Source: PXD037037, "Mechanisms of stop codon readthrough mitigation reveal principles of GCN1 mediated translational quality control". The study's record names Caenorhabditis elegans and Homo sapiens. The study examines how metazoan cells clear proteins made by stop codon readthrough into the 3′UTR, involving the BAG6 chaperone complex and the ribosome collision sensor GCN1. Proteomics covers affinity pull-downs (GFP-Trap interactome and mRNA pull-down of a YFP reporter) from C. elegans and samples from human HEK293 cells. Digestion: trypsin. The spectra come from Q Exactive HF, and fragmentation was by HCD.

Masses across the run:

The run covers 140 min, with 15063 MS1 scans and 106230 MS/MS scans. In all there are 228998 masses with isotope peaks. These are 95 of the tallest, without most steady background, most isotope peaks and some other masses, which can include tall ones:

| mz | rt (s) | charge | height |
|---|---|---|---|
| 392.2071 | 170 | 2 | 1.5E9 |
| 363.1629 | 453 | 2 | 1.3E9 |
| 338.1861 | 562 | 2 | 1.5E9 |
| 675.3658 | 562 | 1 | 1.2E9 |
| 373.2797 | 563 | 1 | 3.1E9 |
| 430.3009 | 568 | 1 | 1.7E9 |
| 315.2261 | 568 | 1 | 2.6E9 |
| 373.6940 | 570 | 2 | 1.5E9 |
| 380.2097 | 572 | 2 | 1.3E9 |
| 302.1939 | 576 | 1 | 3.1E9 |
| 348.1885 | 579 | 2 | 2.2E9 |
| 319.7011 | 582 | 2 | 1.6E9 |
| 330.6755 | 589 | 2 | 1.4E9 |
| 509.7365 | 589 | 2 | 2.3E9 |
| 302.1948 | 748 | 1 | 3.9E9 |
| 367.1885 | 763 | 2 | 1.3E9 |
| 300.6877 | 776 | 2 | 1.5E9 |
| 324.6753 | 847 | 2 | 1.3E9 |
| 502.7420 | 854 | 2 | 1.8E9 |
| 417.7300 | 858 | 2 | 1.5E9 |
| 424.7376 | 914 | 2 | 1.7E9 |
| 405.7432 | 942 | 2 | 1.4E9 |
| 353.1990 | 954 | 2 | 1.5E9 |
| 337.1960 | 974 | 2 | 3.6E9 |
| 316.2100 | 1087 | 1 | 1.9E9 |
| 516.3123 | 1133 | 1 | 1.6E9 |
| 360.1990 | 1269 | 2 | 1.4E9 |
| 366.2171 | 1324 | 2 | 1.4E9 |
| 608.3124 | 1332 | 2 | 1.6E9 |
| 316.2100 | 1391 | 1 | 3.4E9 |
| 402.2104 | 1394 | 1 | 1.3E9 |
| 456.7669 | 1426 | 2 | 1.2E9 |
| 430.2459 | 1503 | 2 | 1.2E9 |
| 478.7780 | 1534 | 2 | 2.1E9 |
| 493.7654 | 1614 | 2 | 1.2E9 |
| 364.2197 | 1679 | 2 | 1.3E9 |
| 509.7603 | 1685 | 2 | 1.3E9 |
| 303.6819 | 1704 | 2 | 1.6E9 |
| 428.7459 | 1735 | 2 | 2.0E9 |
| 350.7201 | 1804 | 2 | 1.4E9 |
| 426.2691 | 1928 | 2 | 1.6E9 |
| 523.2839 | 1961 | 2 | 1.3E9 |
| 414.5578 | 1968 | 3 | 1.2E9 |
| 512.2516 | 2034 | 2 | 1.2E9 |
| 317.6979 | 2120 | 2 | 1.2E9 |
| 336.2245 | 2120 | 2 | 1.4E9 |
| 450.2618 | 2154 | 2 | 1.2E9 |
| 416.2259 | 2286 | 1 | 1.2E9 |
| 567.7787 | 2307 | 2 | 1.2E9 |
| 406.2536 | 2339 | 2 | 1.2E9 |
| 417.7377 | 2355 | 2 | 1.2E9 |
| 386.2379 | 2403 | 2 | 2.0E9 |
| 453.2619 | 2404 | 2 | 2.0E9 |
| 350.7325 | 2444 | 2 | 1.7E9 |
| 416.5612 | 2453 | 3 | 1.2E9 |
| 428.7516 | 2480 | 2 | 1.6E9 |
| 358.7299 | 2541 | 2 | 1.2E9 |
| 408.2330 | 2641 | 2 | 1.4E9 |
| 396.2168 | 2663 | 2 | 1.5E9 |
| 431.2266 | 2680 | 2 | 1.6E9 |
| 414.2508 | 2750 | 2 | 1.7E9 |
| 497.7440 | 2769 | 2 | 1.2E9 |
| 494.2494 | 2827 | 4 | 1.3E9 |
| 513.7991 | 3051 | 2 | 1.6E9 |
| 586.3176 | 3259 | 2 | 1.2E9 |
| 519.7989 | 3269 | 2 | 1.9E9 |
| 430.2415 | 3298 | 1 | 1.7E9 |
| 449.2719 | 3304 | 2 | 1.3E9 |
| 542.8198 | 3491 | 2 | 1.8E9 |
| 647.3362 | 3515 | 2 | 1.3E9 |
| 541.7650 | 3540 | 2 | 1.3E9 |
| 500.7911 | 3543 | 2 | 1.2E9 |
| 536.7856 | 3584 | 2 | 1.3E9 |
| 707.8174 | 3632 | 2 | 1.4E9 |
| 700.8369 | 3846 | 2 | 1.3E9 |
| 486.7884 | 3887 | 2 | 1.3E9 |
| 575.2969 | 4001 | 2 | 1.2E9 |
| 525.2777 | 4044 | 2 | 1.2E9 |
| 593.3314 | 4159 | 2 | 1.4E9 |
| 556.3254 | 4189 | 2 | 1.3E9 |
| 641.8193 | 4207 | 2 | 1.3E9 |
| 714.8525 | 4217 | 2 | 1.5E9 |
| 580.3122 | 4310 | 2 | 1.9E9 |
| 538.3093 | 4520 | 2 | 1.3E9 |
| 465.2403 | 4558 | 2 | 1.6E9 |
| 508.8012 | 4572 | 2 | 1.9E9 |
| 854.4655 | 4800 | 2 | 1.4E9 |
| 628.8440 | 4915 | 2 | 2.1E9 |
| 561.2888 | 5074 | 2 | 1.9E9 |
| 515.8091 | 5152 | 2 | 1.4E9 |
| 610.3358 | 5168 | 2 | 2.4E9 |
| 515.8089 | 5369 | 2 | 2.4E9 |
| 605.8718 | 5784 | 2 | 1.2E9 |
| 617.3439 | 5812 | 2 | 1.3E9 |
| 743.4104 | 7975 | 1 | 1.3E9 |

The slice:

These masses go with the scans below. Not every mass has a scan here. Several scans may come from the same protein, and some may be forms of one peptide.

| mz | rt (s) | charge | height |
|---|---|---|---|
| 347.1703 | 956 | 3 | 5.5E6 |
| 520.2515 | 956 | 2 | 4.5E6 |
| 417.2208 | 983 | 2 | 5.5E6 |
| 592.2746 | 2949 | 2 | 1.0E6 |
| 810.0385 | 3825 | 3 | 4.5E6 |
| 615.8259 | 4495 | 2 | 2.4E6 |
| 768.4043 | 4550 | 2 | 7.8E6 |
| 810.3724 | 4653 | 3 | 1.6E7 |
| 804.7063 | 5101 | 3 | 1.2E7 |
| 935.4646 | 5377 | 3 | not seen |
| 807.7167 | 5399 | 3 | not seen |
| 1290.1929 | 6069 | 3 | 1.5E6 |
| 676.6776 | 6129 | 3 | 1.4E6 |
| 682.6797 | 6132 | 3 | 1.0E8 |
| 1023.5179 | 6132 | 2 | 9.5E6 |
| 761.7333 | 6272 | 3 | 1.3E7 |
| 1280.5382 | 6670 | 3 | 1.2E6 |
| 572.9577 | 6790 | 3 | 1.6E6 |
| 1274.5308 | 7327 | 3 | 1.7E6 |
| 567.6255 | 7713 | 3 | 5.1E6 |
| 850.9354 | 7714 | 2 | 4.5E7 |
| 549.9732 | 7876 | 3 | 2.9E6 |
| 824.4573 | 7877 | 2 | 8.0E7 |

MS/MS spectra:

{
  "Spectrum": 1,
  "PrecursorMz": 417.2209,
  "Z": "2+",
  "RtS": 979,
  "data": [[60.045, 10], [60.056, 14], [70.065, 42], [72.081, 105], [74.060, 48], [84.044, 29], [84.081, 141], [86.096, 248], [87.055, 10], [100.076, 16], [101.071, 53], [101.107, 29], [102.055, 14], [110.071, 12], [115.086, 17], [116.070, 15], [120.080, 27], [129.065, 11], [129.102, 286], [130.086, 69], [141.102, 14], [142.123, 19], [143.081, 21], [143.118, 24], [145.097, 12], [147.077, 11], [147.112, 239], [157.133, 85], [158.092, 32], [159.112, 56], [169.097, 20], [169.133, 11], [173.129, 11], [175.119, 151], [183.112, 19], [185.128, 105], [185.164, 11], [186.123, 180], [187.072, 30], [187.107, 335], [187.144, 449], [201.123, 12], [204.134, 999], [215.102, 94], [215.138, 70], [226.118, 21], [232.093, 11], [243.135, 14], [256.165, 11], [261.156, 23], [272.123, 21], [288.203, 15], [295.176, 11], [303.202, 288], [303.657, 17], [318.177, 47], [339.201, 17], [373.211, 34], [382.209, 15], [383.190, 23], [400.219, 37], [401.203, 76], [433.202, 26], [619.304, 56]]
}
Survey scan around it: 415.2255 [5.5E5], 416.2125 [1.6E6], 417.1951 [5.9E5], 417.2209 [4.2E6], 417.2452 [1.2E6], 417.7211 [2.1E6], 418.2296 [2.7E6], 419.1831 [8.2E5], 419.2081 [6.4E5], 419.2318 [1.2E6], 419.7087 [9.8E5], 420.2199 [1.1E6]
Annotation: y1+ = 147.112, y2+ = 261.156, y3+ = 318.177, y4+ = 433.202, y6+ = 619.304, b2+ = 215.138, y1-H2O+ = 129.102, y1-NH3+ = 130.086, a1+ = 74.060, a2+ = 187.144, int. VDG = 272.123, S immonium = 60.045, V immonium = 72.081, K-NH3 immonium = 84.081, L/I immonium = 86.096, N immonium = 87.055, K immonium = 101.107
Potential peptides:
#1 TISVDGNK, probability 0.99

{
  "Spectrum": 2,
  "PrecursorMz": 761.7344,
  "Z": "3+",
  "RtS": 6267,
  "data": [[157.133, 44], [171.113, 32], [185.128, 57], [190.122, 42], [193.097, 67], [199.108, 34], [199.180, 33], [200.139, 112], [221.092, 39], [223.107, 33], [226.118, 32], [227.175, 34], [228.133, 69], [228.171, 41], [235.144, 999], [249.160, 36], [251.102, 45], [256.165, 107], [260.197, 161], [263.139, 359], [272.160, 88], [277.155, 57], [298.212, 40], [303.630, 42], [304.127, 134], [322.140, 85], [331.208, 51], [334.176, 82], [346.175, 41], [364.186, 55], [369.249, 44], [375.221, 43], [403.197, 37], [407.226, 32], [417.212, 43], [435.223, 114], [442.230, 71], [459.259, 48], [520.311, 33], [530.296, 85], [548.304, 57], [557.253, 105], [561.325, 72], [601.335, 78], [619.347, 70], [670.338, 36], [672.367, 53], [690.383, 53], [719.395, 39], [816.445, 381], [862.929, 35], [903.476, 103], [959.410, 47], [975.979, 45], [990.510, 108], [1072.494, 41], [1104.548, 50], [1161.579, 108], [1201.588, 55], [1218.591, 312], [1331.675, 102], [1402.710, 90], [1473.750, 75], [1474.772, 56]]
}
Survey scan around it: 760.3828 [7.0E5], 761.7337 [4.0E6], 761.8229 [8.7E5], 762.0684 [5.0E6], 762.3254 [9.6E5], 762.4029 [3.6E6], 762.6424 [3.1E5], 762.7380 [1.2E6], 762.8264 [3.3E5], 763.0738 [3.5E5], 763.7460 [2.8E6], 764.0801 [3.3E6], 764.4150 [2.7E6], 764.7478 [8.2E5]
Annotation: y2+ = 260.197, y3+ = 375.221, y4+ = 561.325, y6+ = 719.395, y7+ = 816.445, y8+ = 903.476, y9+ = 990.510, y10+ = 1104.548, y11+ = 1161.579, y12+ = 1218.591, y13+ = 1331.675, y14+ = 1402.710, y15+ = 1473.750, b2+ = 263.139, b3+ = 334.176, y4-H2O++ = 272.160, b4-H2O+ = 403.197, a2+ = 235.144, int. LA-CO = 157.133, int. VA = 171.113, int. LA = 185.128, int. LL-CO = 199.180, int. SY-CO = 223.107, int. LL = 227.175, int. LGG = 228.133, int. YL-CO = 249.160, int. SY = 251.102, int. LAA = 256.165, int. YL = 277.155, int. LLA = 298.212, int. ASY-H2O = 304.127, int. ASY = 322.140, int. SYL-H2O = 346.175, int. SYL = 364.186, int. LLAA = 369.249, int. ASYL = 435.223, int. PSAK(cm) = 442.230, int. PSAK(cm)D = 557.253, int. PSAK(cm)DI = 670.338
Potential peptides:
#1 YVASYLLAALGGNSSPSAK(cm)DIK, probability 0.75
#2 another sequence or form, probability 0.25

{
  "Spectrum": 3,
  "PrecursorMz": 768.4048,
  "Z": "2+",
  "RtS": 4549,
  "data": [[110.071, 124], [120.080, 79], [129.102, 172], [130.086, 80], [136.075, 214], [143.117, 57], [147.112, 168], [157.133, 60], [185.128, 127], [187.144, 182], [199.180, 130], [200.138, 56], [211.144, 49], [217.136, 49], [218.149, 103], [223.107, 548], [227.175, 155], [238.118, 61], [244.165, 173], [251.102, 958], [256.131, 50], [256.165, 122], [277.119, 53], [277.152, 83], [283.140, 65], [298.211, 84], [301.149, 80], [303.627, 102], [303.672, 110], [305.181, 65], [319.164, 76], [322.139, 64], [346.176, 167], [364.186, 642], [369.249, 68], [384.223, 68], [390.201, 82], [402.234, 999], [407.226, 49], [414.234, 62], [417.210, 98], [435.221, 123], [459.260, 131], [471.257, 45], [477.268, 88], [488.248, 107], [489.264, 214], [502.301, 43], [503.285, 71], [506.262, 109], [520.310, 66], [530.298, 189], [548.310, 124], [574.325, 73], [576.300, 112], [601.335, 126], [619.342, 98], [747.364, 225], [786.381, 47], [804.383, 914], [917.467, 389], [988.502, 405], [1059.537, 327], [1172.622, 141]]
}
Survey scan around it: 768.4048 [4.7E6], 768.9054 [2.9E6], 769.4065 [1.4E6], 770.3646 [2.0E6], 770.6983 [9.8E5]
Annotation: y1+ = 147.112, y2+ = 218.149, y3+ = 305.181, y4+ = 402.234, y5+ = 489.264, y6+ = 576.300, y8+ = 747.364, y9+ = 804.383, y10+ = 917.467, y11+ = 988.502, y12+ = 1059.537, y13+ = 1172.622, b2+ = 251.102, b3+ = 364.186, b4+ = 477.268, b5+ = 548.310, b6+ = 619.342, y1-H2O+ = 129.102, y1-NH3+ = 130.086, y2-H2O+ = 200.138, y4-H2O+ = 384.223, y5-H2O+ = 471.257, y9-H2O+ = 786.381, b3-H2O+ = 346.176, b4-H2O+ = 459.260, b5-H2O+ = 530.298, b6-H2O+ = 601.335, a2+ = 223.107, a5+ = 520.310, int. LA-CO = 157.133, int. LA = 185.128, int. LL-CO = 199.180, int. LL = 227.175, int. PSA-H2O = 238.118, int. PSA = 256.131, int. LAA = 256.165, int. YL = 277.152, int. LLA = 298.211, int. LLAA = 369.249, Y immonium = 136.075
Potential peptides:
#1 SYLLAALGGNSSPSAK, probability 0.99

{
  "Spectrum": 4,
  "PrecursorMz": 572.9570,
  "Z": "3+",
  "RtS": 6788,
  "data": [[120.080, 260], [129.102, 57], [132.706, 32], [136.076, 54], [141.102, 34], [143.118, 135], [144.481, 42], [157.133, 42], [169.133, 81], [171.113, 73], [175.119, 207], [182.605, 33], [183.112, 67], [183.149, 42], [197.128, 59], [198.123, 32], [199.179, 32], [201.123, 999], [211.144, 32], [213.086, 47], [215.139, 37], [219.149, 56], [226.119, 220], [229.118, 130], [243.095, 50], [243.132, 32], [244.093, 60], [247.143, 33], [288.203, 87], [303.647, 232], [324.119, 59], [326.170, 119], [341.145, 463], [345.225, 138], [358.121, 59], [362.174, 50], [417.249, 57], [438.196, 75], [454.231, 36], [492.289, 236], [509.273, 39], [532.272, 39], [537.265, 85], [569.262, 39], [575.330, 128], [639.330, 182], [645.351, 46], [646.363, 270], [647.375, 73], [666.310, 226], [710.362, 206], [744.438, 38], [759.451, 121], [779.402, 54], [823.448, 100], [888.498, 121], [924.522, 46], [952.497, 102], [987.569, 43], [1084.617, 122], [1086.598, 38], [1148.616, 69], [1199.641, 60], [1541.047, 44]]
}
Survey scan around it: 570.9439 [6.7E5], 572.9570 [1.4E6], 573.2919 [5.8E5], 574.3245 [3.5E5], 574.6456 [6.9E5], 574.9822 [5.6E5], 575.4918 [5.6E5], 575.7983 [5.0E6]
Annotation: y1+ = 175.119, y2+ = 288.203, y3+ = 345.225, y4+ = 492.289, y5+ = 639.330, y6+ = 710.362, y7+ = 823.448, y8+ = 952.497, y10+ = 1148.616, b2+ = 229.118, b3+ = 326.170, b4+ = 454.231, b5+ = 569.262, b6+ = 666.310, y5-CH4SO+ = 575.330, y6-CH4SO+ = 646.363, y7-CH4SO+ = 759.451, y8-CH4SO+ = 888.498, y9-CH4SO+ = 987.569, y10-CH4SO+ = 1084.617, y11-CH4SO+ = 1199.641, a2+ = 201.123, int. GL-CO = 143.118, int. PV-CO = 169.133, int. GL = 171.113, int. LP-CO = 183.149, int. PV = 197.128, int. PQ-CO = 198.123, int. LP = 211.144, int. DP = 213.086, int. EL-CO = 215.139, int. PQ = 226.119, int. EL = 243.132, int. QD = 244.093, int. PQD = 341.145, int. PQDP = 438.196, int. PQDPV = 537.265, F immonium = 120.080
Potential peptides:
#1 DLPQDPVELAM(ox)FGLR, probability 0.99

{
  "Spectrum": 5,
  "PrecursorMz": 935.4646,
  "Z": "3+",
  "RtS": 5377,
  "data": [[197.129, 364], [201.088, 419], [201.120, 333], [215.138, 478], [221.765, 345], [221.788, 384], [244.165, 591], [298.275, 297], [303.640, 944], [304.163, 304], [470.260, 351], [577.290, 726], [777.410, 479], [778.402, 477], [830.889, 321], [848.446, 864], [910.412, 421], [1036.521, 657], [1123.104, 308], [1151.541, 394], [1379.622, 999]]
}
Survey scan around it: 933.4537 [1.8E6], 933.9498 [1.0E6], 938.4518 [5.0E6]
Annotation: y2+ = 304.163, y5+ = 577.290, y7+ = 777.410, y8+ = 848.446, y10+ = 1036.521, y11+ = 1151.541, y14+ = 1379.622
Potential peptides:
#1 GGVGSVALVNHVYAVGGNDGMASLSSVER as its M+2 isotope, probability 0.85
#2 another sequence or form, probability 0.15

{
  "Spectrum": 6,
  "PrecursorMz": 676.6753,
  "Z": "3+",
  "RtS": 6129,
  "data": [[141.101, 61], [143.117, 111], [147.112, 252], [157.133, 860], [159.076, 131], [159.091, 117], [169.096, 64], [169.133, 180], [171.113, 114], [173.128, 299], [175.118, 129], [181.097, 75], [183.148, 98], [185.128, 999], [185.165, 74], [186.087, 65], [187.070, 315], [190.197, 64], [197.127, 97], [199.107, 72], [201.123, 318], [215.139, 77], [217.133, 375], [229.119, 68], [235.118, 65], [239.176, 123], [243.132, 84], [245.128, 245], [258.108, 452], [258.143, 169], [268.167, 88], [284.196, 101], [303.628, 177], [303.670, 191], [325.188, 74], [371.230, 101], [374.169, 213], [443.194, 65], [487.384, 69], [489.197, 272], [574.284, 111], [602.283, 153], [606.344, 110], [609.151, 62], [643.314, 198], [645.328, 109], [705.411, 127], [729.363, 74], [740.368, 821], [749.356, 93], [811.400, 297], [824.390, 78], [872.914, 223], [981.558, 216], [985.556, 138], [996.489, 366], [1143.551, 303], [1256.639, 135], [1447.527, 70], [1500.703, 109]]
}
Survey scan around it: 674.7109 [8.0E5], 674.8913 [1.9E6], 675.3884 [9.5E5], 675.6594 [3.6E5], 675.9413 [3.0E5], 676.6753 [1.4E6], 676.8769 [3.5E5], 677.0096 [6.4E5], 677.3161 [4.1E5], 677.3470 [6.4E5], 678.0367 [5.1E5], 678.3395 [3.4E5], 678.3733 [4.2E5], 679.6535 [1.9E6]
Annotation: y1+ = 147.112, y6+ = 643.314, y7+ = 740.368, y8+ = 811.400, y10+ = 996.489, y11+ = 1143.551, y12+ = 1256.639, y14+ = 1500.703, y15++ = 824.390, y16++ = 872.914, b2+ = 185.128, b3+ = 284.196, a2+ = 157.133, int. AP-CO = 141.101, int. GE-CO = 159.076, int. AP = 169.096, int. VP-CO = 169.133, int. GQ = 186.087, int. GE = 187.070, int. VP = 197.127, int. DL-CO = 201.123, int. PF-CO = 217.133, int. DL = 229.119, int. PF = 245.128, int. PFE = 374.169, int. PFED = 489.197, int. PFEDL = 602.283
Potential peptides:
#1 ALVPFEDLFGQAPGGERD(-h2o)K, probability 0.80
#2 ALVPFEDLFGQAPGGE(-h2o)RDK, probability 0.10

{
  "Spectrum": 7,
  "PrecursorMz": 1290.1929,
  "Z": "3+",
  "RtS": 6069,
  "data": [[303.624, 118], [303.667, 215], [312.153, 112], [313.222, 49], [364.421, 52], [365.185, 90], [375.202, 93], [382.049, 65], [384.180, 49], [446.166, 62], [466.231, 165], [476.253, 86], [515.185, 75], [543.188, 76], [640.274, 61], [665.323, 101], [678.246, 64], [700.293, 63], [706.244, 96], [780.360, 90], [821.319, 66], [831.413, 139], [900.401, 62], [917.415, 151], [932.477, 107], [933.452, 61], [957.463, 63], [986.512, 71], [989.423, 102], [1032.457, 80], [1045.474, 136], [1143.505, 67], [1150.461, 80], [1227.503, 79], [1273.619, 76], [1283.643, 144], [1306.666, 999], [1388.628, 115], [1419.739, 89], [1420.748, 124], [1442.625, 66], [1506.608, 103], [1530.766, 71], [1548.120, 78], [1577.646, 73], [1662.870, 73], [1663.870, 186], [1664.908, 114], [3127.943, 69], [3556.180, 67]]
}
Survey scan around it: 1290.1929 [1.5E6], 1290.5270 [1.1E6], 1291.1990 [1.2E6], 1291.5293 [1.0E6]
Annotation: y3+ = 365.185, y4+ = 466.231, y6+ = 665.323, y7+ = 780.360, y8+ = 917.415, y10+ = 1045.474, y12++ = 640.274, y15++ = 821.319, y21++ = 1150.461, b4+ = 446.166, b10+ = 1227.503, y8-NH3+ = 900.401, y14-CH4SO+ = 1506.608, y15-CH4SO+ = 1577.646, b5-NH3+ = 543.188, b6-NH3+ = 706.244
Potential peptides:
#1 SGWDNYEFDINEVEEGPVFAMC(cam)M(diox)AGAHDQATM(ox)AK, probability 0.30
#2 SGWDNYEFDINEVEEGPVFAM(diox)C(cam)MAGAHDQATM(ox)AK, probability 0.10
#3 another sequence or form, probability 0.60

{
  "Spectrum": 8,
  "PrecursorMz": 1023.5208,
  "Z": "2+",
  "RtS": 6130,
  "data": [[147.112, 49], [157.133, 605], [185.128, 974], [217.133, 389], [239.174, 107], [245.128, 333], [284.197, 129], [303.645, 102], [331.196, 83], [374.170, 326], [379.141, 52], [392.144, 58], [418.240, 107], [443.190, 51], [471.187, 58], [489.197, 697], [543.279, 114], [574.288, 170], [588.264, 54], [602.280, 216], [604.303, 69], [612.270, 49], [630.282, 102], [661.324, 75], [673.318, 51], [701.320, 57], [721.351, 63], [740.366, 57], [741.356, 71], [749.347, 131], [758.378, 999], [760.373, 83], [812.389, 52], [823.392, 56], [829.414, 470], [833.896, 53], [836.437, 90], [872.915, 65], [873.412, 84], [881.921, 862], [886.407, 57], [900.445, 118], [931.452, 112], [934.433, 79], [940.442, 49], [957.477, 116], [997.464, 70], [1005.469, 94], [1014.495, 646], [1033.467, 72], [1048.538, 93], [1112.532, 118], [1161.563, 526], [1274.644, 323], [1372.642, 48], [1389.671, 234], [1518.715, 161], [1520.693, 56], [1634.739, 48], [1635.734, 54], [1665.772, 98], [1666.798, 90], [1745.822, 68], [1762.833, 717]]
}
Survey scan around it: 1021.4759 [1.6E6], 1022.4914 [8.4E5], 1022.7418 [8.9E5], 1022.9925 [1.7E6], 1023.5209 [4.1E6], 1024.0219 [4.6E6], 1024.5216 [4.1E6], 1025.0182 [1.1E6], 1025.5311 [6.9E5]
Annotation: y1+ = 147.112, y3+ = 418.240, y5+ = 604.303, y6+ = 661.324, y7+ = 758.378, y8+ = 829.414, y9+ = 957.477, y10+ = 1014.495, y11+ = 1161.563, y12+ = 1274.644, y13+ = 1389.671, y14+ = 1518.715, y15+ = 1665.772, y16+ = 1762.833, y16++ = 881.921, y17++ = 931.452, b2+ = 185.128, b3+ = 284.197, y7-H2O+ = 740.366, y7-NH3+ = 741.356, y8-NH3+ = 812.389, y9-NH3+ = 940.442, y10-NH3+ = 997.464, y13-NH3+ = 1372.642, y16-NH3+ = 1745.822, y16-H2O++ = 872.915, y16-NH3++ = 873.412, a2+ = 157.133, int. PF-CO = 217.133, int. PF = 245.128, int. PFE = 374.170, int. FED = 392.144, int. PFED = 489.197, int. PFEDL = 602.280, int. PGGERD = 612.270, int. PFEDLF = 749.347
Potential peptides:
#1 ALVPFEDLFGQAPGGERDK, probability 0.99

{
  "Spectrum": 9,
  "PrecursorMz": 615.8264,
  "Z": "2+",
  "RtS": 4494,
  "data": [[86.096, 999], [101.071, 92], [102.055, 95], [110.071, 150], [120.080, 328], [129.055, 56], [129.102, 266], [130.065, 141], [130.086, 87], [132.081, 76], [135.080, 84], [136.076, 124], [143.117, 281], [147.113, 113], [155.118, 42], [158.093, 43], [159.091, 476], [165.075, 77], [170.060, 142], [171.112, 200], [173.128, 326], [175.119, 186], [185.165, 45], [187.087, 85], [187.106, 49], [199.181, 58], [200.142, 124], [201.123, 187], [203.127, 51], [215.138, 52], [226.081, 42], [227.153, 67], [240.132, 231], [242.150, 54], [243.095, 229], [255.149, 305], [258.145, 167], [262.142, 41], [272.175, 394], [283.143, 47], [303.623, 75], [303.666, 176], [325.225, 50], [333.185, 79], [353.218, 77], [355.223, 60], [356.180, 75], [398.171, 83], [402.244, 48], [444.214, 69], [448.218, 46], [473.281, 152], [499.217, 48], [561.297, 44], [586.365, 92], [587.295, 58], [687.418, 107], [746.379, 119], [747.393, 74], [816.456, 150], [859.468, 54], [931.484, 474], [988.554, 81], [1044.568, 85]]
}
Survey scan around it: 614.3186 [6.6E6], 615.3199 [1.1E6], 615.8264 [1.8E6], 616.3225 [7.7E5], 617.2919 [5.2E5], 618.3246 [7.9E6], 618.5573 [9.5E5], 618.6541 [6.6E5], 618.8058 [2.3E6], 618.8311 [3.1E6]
Annotation: y1+ = 175.119, y3+ = 402.244, y4+ = 473.281, y5+ = 586.365, y6+ = 687.418, y7+ = 816.456, y8+ = 931.484, y9+ = 1044.568, y1-NH3+ = 158.093, a2+ = 272.175, L/I immonium = 86.096, Q immonium = 101.071, E immonium = 102.055, W immonium = 159.091
Potential peptides:
#1 WLDETLAQVR, probability 0.99

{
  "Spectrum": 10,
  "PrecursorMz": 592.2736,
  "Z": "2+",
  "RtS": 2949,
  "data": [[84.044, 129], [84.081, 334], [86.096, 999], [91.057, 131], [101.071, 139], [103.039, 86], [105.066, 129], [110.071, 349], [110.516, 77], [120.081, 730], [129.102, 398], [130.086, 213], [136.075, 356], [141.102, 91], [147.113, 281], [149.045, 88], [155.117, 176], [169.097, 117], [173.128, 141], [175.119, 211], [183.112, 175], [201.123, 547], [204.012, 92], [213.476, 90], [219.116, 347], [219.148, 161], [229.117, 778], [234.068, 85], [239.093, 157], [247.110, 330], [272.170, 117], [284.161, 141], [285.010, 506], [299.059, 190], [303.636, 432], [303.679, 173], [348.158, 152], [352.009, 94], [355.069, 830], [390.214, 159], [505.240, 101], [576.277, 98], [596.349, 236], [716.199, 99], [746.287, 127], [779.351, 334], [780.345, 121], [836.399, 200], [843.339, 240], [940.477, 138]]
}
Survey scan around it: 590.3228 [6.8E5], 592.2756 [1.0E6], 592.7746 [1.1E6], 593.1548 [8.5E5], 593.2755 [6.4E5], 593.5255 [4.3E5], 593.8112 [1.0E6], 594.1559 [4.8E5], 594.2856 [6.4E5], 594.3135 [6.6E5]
Annotation: y1+ = 147.113, y3+ = 390.214, y4+ = 505.240, y5+ = 576.277, y7+ = 836.399, b2+ = 247.110, b3+ = 348.158, y1-H2O+ = 129.102, y1-NH3+ = 130.086, b2-CH4SO+ = 183.112, b3-CH4SO+ = 284.161, a2+ = 219.116, K-NH3 immonium = 84.081, Y immonium = 136.075
Potential peptides:
#1 M(ox)VTPYAN(deam)GWK, probability 0.99

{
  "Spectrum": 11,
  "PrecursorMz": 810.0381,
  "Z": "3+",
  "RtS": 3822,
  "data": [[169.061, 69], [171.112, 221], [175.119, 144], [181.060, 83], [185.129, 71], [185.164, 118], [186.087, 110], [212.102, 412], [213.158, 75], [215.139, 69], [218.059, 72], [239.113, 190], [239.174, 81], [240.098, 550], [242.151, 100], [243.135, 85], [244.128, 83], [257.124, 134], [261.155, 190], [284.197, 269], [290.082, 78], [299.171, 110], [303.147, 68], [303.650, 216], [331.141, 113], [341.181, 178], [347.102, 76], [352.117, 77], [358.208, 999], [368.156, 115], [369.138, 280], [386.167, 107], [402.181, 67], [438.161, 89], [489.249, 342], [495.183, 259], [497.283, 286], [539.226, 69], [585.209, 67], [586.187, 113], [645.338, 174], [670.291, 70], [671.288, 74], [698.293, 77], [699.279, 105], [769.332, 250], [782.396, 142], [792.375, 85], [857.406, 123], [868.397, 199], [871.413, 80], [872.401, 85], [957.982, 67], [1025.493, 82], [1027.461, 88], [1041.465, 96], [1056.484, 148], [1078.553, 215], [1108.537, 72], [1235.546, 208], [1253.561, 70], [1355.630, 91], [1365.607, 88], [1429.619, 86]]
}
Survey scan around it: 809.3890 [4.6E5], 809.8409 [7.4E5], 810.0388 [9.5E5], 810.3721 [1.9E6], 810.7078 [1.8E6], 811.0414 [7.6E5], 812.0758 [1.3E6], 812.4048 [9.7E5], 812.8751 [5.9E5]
Annotation: y2+ = 261.155, y3+ = 358.208, y4+ = 489.249, y6+ = 645.338, y7+ = 782.396, y12+ = 1429.619, b2+ = 257.124, b3+ = 386.167, y2-NH3+ = 244.128, y3-NH3+ = 341.181, b2-H2O+ = 239.113, b2-NH3+ = 240.098, b3-H2O+ = 368.156, b3-NH3+ = 369.138, b5-H2O+ = 585.209, b5-NH3+ = 586.187, b6-H2O+ = 698.293, b6-NH3+ = 699.279, b7-H2O+ = 769.332, b8-H2O+ = 868.397, int. GI = 171.112, int. IA = 185.129, int. VL-CO = 185.164, int. PN = 212.102, int. VL = 213.158, int. LE-CO = 215.139, int. C(cam)G = 218.059, int. GIA = 242.151, int. LE = 243.135, int. IAV = 284.197, int. EC(cam) = 290.082, int. C(cam)GI = 331.141, int. EC(cam)G = 347.102, int. C(cam)GIA = 402.181
Potential peptides:
#1 QQEC(cam)GIAVLEQM(ox)ENHGVMPNK, probability 0.90

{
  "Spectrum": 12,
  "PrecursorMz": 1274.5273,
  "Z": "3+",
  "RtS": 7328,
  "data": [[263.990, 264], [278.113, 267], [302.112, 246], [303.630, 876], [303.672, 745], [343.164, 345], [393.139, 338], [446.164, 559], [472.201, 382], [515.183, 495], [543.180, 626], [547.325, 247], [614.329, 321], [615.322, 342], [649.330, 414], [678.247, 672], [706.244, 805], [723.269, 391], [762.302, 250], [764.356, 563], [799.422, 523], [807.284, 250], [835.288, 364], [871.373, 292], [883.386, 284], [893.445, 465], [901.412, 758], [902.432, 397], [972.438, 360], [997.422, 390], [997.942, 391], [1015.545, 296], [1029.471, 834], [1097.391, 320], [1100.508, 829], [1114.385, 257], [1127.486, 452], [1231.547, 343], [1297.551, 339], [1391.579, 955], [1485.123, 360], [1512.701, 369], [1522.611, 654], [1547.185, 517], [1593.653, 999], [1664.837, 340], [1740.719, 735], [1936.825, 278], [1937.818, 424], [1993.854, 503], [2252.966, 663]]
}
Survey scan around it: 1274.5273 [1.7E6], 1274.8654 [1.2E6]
Annotation: y6+ = 649.330, y7+ = 764.356, y8+ = 901.412, y10+ = 1029.471, y11+ = 1100.508, y12+ = 1231.547, y13+ = 1391.579, y14+ = 1522.611, y15+ = 1593.653, y16+ = 1740.719, y18+ = 1936.825, y19+ = 1993.854, y24++ = 1297.551, b4+ = 446.164, b6+ = 723.269, b5-NH3+ = 543.180, b6-NH3+ = 706.244, b7-NH3+ = 835.288, int. NY = 278.113, int. WD = 302.112, int. DNY = 393.139, int. DINE = 472.201, y18+ iso1 = 1937.818
Potential peptides:
#1 SGWDNYEFDINEVEEGPVFAMC(cam)MAGAHDQATMAK as its M+1 isotope, probability 0.80
#2 SGWDNYEFDIN(deam)EVEEGPVFAMC(cam)MAGAHDQATMAK, probability 0.05
#3 another sequence or form, probability 0.15

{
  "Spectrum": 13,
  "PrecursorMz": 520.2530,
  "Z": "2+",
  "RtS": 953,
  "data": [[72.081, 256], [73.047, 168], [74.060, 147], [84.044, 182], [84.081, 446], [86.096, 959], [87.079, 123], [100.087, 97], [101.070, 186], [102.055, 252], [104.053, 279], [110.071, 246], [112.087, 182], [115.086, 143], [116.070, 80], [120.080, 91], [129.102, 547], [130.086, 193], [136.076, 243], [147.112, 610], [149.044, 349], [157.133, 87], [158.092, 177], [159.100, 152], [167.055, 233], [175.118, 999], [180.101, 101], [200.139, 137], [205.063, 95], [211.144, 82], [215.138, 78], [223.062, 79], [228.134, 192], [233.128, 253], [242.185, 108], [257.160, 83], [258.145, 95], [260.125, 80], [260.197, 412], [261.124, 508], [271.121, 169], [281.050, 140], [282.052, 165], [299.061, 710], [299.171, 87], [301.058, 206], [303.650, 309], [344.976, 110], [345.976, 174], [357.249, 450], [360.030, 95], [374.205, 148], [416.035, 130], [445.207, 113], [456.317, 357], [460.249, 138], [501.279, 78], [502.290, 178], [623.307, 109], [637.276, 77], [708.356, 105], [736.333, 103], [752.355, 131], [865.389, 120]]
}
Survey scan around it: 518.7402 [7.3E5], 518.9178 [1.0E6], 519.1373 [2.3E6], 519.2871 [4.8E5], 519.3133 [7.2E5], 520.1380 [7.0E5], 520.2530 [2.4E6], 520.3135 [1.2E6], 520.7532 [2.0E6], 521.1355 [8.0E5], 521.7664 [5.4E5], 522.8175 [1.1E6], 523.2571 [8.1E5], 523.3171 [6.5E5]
Annotation: y1+ = 175.118, y4+ = 460.249, y5+ = 623.307, y6+ = 752.355, b5+ = 637.276, b6+ = 736.333, b7+ = 865.389, y1-NH3+ = 158.092, y5-NH3++ = 303.650, b2-NH3+ = 271.121, V immonium = 72.081, E-H2O immonium = 84.044, E immonium = 102.055, M immonium = 104.053, R-NH3 immonium = 112.087, Y immonium = 136.076
Potential peptides:
#1 MREYGVER, probability 0.99

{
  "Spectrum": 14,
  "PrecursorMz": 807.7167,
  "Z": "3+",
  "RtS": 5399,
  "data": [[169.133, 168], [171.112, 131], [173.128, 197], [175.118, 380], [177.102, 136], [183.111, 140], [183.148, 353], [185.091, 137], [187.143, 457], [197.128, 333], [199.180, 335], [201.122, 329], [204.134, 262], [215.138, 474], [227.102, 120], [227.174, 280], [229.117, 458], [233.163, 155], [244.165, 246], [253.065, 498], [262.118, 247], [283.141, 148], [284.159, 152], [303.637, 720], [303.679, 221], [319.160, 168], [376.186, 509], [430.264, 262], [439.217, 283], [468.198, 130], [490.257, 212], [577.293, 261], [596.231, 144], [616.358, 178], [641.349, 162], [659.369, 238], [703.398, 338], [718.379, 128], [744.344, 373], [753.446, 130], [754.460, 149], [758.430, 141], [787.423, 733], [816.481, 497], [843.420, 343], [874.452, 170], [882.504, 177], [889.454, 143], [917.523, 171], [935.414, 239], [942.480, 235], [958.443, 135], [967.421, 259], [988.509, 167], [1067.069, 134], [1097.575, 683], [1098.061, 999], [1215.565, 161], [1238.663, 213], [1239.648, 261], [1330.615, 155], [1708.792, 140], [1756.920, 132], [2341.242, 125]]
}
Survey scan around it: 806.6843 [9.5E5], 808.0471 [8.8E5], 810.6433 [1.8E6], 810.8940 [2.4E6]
Annotation: y1+ = 175.118, y4+ = 490.257, y5+ = 577.293, y7+ = 787.423, y8+ = 874.452, y9+ = 988.509, b4+ = 468.198, b6+ = 744.344, b7+ = 843.420, b8+ = 942.480
Potential peptides:
#1 LHGC(cam)LYVVGGFDDNSPLSSVER, probability 0.90

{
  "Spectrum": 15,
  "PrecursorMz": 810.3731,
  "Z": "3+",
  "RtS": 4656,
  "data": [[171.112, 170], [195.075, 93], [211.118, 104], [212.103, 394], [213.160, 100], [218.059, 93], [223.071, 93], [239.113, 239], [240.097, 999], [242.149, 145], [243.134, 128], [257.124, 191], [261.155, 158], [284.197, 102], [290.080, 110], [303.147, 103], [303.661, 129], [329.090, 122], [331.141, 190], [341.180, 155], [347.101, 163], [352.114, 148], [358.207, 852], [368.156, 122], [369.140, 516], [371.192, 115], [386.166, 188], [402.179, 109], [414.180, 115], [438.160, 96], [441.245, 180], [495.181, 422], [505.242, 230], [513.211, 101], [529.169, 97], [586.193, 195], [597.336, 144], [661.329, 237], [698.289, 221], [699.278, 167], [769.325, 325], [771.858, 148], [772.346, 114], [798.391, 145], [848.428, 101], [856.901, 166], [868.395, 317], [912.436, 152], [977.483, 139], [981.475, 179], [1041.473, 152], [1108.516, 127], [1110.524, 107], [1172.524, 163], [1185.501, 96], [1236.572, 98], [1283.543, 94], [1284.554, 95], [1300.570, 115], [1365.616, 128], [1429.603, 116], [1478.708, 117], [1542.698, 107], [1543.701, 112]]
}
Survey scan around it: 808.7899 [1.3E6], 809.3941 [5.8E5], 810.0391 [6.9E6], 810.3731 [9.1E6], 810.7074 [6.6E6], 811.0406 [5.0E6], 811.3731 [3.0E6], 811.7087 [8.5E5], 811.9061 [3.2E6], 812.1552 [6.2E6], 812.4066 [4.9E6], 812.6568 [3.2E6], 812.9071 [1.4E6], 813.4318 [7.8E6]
Annotation: y2+ = 261.155, y3+ = 358.207, y4+ = 505.242, y6+ = 661.329, y7+ = 798.391, y8+ = 912.436, y9+ = 1041.473, y10+ = 1172.524, y11+ = 1300.570, y12+ = 1429.603, y13+ = 1542.698, y13++ = 771.858, y15++ = 856.901, b2+ = 257.124, b3+ = 386.166, y3-NH3+ = 341.180, y4-CH4SO+ = 441.245, y6-CH4SO+ = 597.336, y9-CH4SO+ = 977.483, y10-CH4SO+ = 1108.516, y11-CH4SO+ = 1236.572, y11-NH3+ = 1283.543, y12-CH4SO+ = 1365.616, y13-CH4SO+ = 1478.708, b2-H2O+ = 239.113, b2-NH3+ = 240.097, b3-H2O+ = 368.156, b3-NH3+ = 369.140, b4-NH3+ = 529.169, b5-NH3+ = 586.193, b6-H2O+ = 698.289, b6-NH3+ = 699.278, b7-H2O+ = 769.325, b8-H2O+ = 868.395, b9-H2O+ = 981.475, b10-H2O+ = 1110.524, int. GI = 171.112, int. PN = 212.103, int. VL = 213.160, int. C(cam)G = 218.059, int. GIA = 242.149, int. LE = 243.134, int. IAV = 284.197, int. EC(cam) = 290.080, int. EC(cam)G-H2O = 329.090, int. C(cam)GI = 331.141, int. EC(cam)G = 347.101, int. LEQ = 371.192, int. C(cam)GIA = 402.179, y11-NH3+ iso1 = 1284.554, y13+ iso1 = 1543.701
Potential peptides:
#1 QQEC(cam)GIAVLEQMENHGVM(ox)PNK as its M+1 isotope, probability 0.99

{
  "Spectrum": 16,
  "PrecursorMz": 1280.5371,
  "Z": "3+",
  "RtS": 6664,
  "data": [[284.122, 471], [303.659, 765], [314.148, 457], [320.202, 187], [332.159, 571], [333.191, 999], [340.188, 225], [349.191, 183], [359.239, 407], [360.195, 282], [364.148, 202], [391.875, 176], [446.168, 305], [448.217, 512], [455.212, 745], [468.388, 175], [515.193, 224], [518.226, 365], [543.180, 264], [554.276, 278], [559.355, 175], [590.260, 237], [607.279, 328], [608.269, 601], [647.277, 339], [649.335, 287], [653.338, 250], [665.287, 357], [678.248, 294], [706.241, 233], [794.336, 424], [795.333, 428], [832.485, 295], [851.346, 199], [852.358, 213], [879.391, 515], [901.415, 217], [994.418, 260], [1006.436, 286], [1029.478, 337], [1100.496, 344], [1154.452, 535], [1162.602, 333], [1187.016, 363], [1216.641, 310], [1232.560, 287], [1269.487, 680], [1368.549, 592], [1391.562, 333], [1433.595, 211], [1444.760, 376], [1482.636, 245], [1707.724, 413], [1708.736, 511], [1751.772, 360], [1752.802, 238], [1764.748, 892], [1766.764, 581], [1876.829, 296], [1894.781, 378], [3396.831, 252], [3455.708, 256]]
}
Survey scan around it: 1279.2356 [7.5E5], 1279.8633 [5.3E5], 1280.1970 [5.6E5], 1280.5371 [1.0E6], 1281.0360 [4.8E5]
Annotation: y3+ = 349.191, y6+ = 649.335, y8+ = 901.415, y10+ = 1029.478, b4+ = 446.168, b5-NH3+ = 543.180, b6-NH3+ = 706.241
Potential peptides:
#1 SGWDNYEFDINEVEEGPVFAMC(cam)M(ox)AGAHDQATMAK as its M+3 isotope, probability 0.30
#2 SGWDNYEFDINEVEEGPVFAM(ox)C(cam)MAGAHDQATMAK as its M+3 isotope, probability 0.25
#3 another sequence or form, probability 0.45

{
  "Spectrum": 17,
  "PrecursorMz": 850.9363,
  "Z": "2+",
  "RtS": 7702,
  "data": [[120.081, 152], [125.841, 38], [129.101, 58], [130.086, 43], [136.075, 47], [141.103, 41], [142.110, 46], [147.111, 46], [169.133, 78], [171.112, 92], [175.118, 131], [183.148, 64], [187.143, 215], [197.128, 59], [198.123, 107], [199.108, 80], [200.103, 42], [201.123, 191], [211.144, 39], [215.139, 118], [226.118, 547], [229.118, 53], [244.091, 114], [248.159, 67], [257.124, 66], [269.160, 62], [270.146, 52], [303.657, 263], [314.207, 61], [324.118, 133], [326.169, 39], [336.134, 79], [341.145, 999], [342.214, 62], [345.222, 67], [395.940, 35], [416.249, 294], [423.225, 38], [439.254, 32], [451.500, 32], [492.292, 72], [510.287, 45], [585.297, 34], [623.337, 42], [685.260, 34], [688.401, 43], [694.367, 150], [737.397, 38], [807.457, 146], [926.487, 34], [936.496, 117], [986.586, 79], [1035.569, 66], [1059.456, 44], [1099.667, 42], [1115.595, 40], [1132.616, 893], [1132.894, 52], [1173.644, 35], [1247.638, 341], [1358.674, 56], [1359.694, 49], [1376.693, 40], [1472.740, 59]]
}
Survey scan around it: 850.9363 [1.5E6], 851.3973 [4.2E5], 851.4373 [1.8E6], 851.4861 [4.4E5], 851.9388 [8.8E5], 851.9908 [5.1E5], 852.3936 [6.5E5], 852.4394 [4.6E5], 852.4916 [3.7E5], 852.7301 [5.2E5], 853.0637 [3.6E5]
Relative to scan 4, the neutral mass is about 15.99 Da lighter. The peaks in common include scan 4's b2+, b3+, y1+, y3+ and y4+. Moved by the same mass: that scan's y5+ to 623.337, y6+ to 694.367, y7+ to 807.457, y8+ to 936.496, y10+ to 1132.616.
Annotation: y1+ = 175.118, y3+ = 345.222, y4+ = 492.292, y5+ = 623.337, y6+ = 694.367, y7+ = 807.457, y8+ = 936.496, y9+ = 1035.569, y10+ = 1132.616, y11+ = 1247.638, y13+ = 1472.740, b2+ = 229.118, b3+ = 326.169, y10-NH3+ = 1115.595, y12-NH3+ = 1358.674, a2+ = 201.123, int. MFG = 336.134, int. PQD = 341.145, int. PVEL = 439.254, F immonium = 120.081
Potential peptides:
#1 DLPQDPVELAMFGLR, probability 0.99
Probably co-isolated: TPIGSFLGSLSLLPATK (2+), giving y1+ = 147.111, b2+ = 199.108, y2+ = 248.159, y4+ = 416.249, y10+ = 986.586, y11+ = 1099.667, b12+ = 1173.644

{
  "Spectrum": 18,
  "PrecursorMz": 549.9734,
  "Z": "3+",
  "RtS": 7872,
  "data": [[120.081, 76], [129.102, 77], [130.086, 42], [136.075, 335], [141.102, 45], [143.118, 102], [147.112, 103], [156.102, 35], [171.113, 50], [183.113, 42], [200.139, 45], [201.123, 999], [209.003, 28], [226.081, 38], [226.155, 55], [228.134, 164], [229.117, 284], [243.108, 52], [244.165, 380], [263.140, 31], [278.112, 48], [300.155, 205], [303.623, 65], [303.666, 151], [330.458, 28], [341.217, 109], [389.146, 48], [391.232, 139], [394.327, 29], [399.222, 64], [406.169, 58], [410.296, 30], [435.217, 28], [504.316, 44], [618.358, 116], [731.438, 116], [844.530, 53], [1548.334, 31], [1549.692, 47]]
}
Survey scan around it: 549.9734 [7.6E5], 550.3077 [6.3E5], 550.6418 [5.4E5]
Annotation: y1+ = 147.112, y2+ = 244.165, y3+ = 391.232, y4+ = 504.316, y5+ = 618.358, y6+ = 731.438, y7+ = 844.530, b2+ = 229.117, b3+ = 300.155, b4+ = 399.222, y1-H2O+ = 129.102, y1-NH3+ = 130.086, y2-H2O+ = 226.155, a2+ = 201.123, int. AV-CO = 143.118, int. AV = 171.113, int. LN-CO = 200.139, int. LN = 228.134, int. NQ = 243.108, int. VY = 263.140, int. YN = 278.112, int. LLN = 341.217, int. YNQ = 406.169, F immonium = 120.081, Y immonium = 136.075
Potential peptides:
#1 DLAVYNQLLNIFPK, probability 0.99

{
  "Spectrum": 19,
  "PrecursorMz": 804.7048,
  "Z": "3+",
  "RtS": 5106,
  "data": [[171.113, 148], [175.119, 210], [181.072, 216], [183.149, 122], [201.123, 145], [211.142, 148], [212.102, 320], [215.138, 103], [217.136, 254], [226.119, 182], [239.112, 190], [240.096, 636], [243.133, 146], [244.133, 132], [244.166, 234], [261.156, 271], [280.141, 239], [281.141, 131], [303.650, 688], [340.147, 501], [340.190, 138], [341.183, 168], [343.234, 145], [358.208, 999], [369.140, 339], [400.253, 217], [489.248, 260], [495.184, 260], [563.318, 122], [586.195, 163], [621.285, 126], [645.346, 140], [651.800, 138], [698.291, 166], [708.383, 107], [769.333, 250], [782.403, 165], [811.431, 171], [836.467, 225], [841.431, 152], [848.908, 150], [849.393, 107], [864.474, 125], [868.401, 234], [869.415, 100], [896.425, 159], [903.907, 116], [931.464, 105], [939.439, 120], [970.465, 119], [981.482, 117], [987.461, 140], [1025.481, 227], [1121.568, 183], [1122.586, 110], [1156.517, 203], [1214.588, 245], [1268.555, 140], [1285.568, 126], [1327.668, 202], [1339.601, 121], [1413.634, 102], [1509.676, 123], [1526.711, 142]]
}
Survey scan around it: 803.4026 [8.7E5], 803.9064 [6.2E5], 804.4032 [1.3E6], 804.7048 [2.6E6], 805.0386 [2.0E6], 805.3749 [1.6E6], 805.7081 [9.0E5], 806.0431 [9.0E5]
Compared with scan 11, the neutral mass is about 16.00 Da lighter. Shared peaks include scan 11's y2+, y3+, y4+, y6+ and y7+. Shifted by that mass: that scan's y12+ to 1413.634.
Annotation: y2+ = 261.156, y3+ = 358.208, y4+ = 489.248, y6+ = 645.346, y7+ = 782.403, y8+ = 896.425, y9+ = 1025.481, y10+ = 1156.517, y12+ = 1413.634, y13+ = 1526.711, y15++ = 848.908, y2-NH3+ = 244.133, y3-NH3+ = 341.183, y13-NH3+ = 1509.676, b2-H2O+ = 239.112, b2-NH3+ = 240.096, b3-NH3+ = 369.140, b5-NH3+ = 586.195, b6-H2O+ = 698.291, b7-H2O+ = 769.333, b8-H2O+ = 868.401, b9-H2O+ = 981.482, b16-H2O++ = 903.907, int. GI = 171.113, int. PN = 212.102, int. LE-CO = 215.138, int. LE = 243.133
Potential peptides:
#1 QQEC(cam)GIAVLEQMENHGVMPNK, probability 0.99

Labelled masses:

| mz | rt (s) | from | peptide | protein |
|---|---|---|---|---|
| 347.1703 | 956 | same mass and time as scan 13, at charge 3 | MREYGVER | ECSIT |
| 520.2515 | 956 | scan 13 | MREYGVER | ECSIT |
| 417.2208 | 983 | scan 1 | TISVDGNK | RAB18 |
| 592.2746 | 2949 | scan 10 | M(ox)VTPYAN(deam)GWK | RBFOX2 (or a close relative) |
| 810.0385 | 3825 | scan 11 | QQEC(cam)GIAVLEQM(ox)ENHGVMPNK | ECSIT |
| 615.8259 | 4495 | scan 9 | WLDETLAQVR | KLHL8 |
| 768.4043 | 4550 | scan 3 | SYLLAALGGNSSPSAK | RPLP2 |
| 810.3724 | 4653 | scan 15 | QQEC(cam)GIAVLEQMENHGVM(ox)PNK as its M+1 isotope | ECSIT |
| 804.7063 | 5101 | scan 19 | QQEC(cam)GIAVLEQMENHGVMPNK | ECSIT |
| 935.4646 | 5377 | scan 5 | GGVGSVALVNHVYAVGGNDGMASLSSVER as its M+2 isotope | KLHL8 |
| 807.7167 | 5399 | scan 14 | LHGC(cam)LYVVGGFDDNSPLSSVER | KLHL8 |
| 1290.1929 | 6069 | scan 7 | SGWDNYEFDINEVEEGPVFAMC(cam)M(diox)AGAHDQATM(ox)AK (only a guess) | ECSIT, if the peptide is right |
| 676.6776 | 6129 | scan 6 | ALVPFEDLFGQAPGGERD(-h2o)K (site uncertain) | ECSIT |
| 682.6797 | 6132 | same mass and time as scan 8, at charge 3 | ALVPFEDLFGQAPGGERDK | ECSIT |
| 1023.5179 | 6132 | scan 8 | ALVPFEDLFGQAPGGERDK | ECSIT |
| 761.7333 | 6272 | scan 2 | YVASYLLAALGGNSSPSAK(cm)DIK (uncertain) | RPLP2, if the peptide is right |
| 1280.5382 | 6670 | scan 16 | SGWDNYEFDINEVEEGPVFAMC(cam)M(ox)AGAHDQATMAK as its M+3 isotope (only a guess) | ECSIT, if the peptide is right |
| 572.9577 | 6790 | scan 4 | DLPQDPVELAM(ox)FGLR | ECSIT |
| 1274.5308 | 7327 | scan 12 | SGWDNYEFDINEVEEGPVFAMC(cam)MAGAHDQATMAK as its M+1 isotope (uncertain) | ECSIT |
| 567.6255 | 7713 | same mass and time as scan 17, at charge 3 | DLPQDPVELAMFGLR | ECSIT |
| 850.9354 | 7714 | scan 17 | DLPQDPVELAMFGLR | ECSIT |
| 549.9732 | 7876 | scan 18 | DLAVYNQLLNIFPK | ECSIT |
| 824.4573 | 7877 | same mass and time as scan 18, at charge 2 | DLAVYNQLLNIFPK | ECSIT |

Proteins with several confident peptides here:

- Scans 4, 6, 8, 11, 12, 13, 15, 17, 18 and 19: 6 peptides of Evolutionarily conserved signaling intermediate in Toll pathway, mitochondrial (ECSIT, Q9BQ95, Homo sapiens). These scans cover residues 68-86, 117-138, 157-177, 218-232 and 339-372 of its 431 residues. Scans 7 and 16 may belong here too.
- Scans 5, 9 and 14: 3 peptides of Kelch-like protein 8 (KLHL8, Q9P2G9, Homo sapiens). These scans cover residues 248-257, 451-479 and 505-526 of its 620 residues.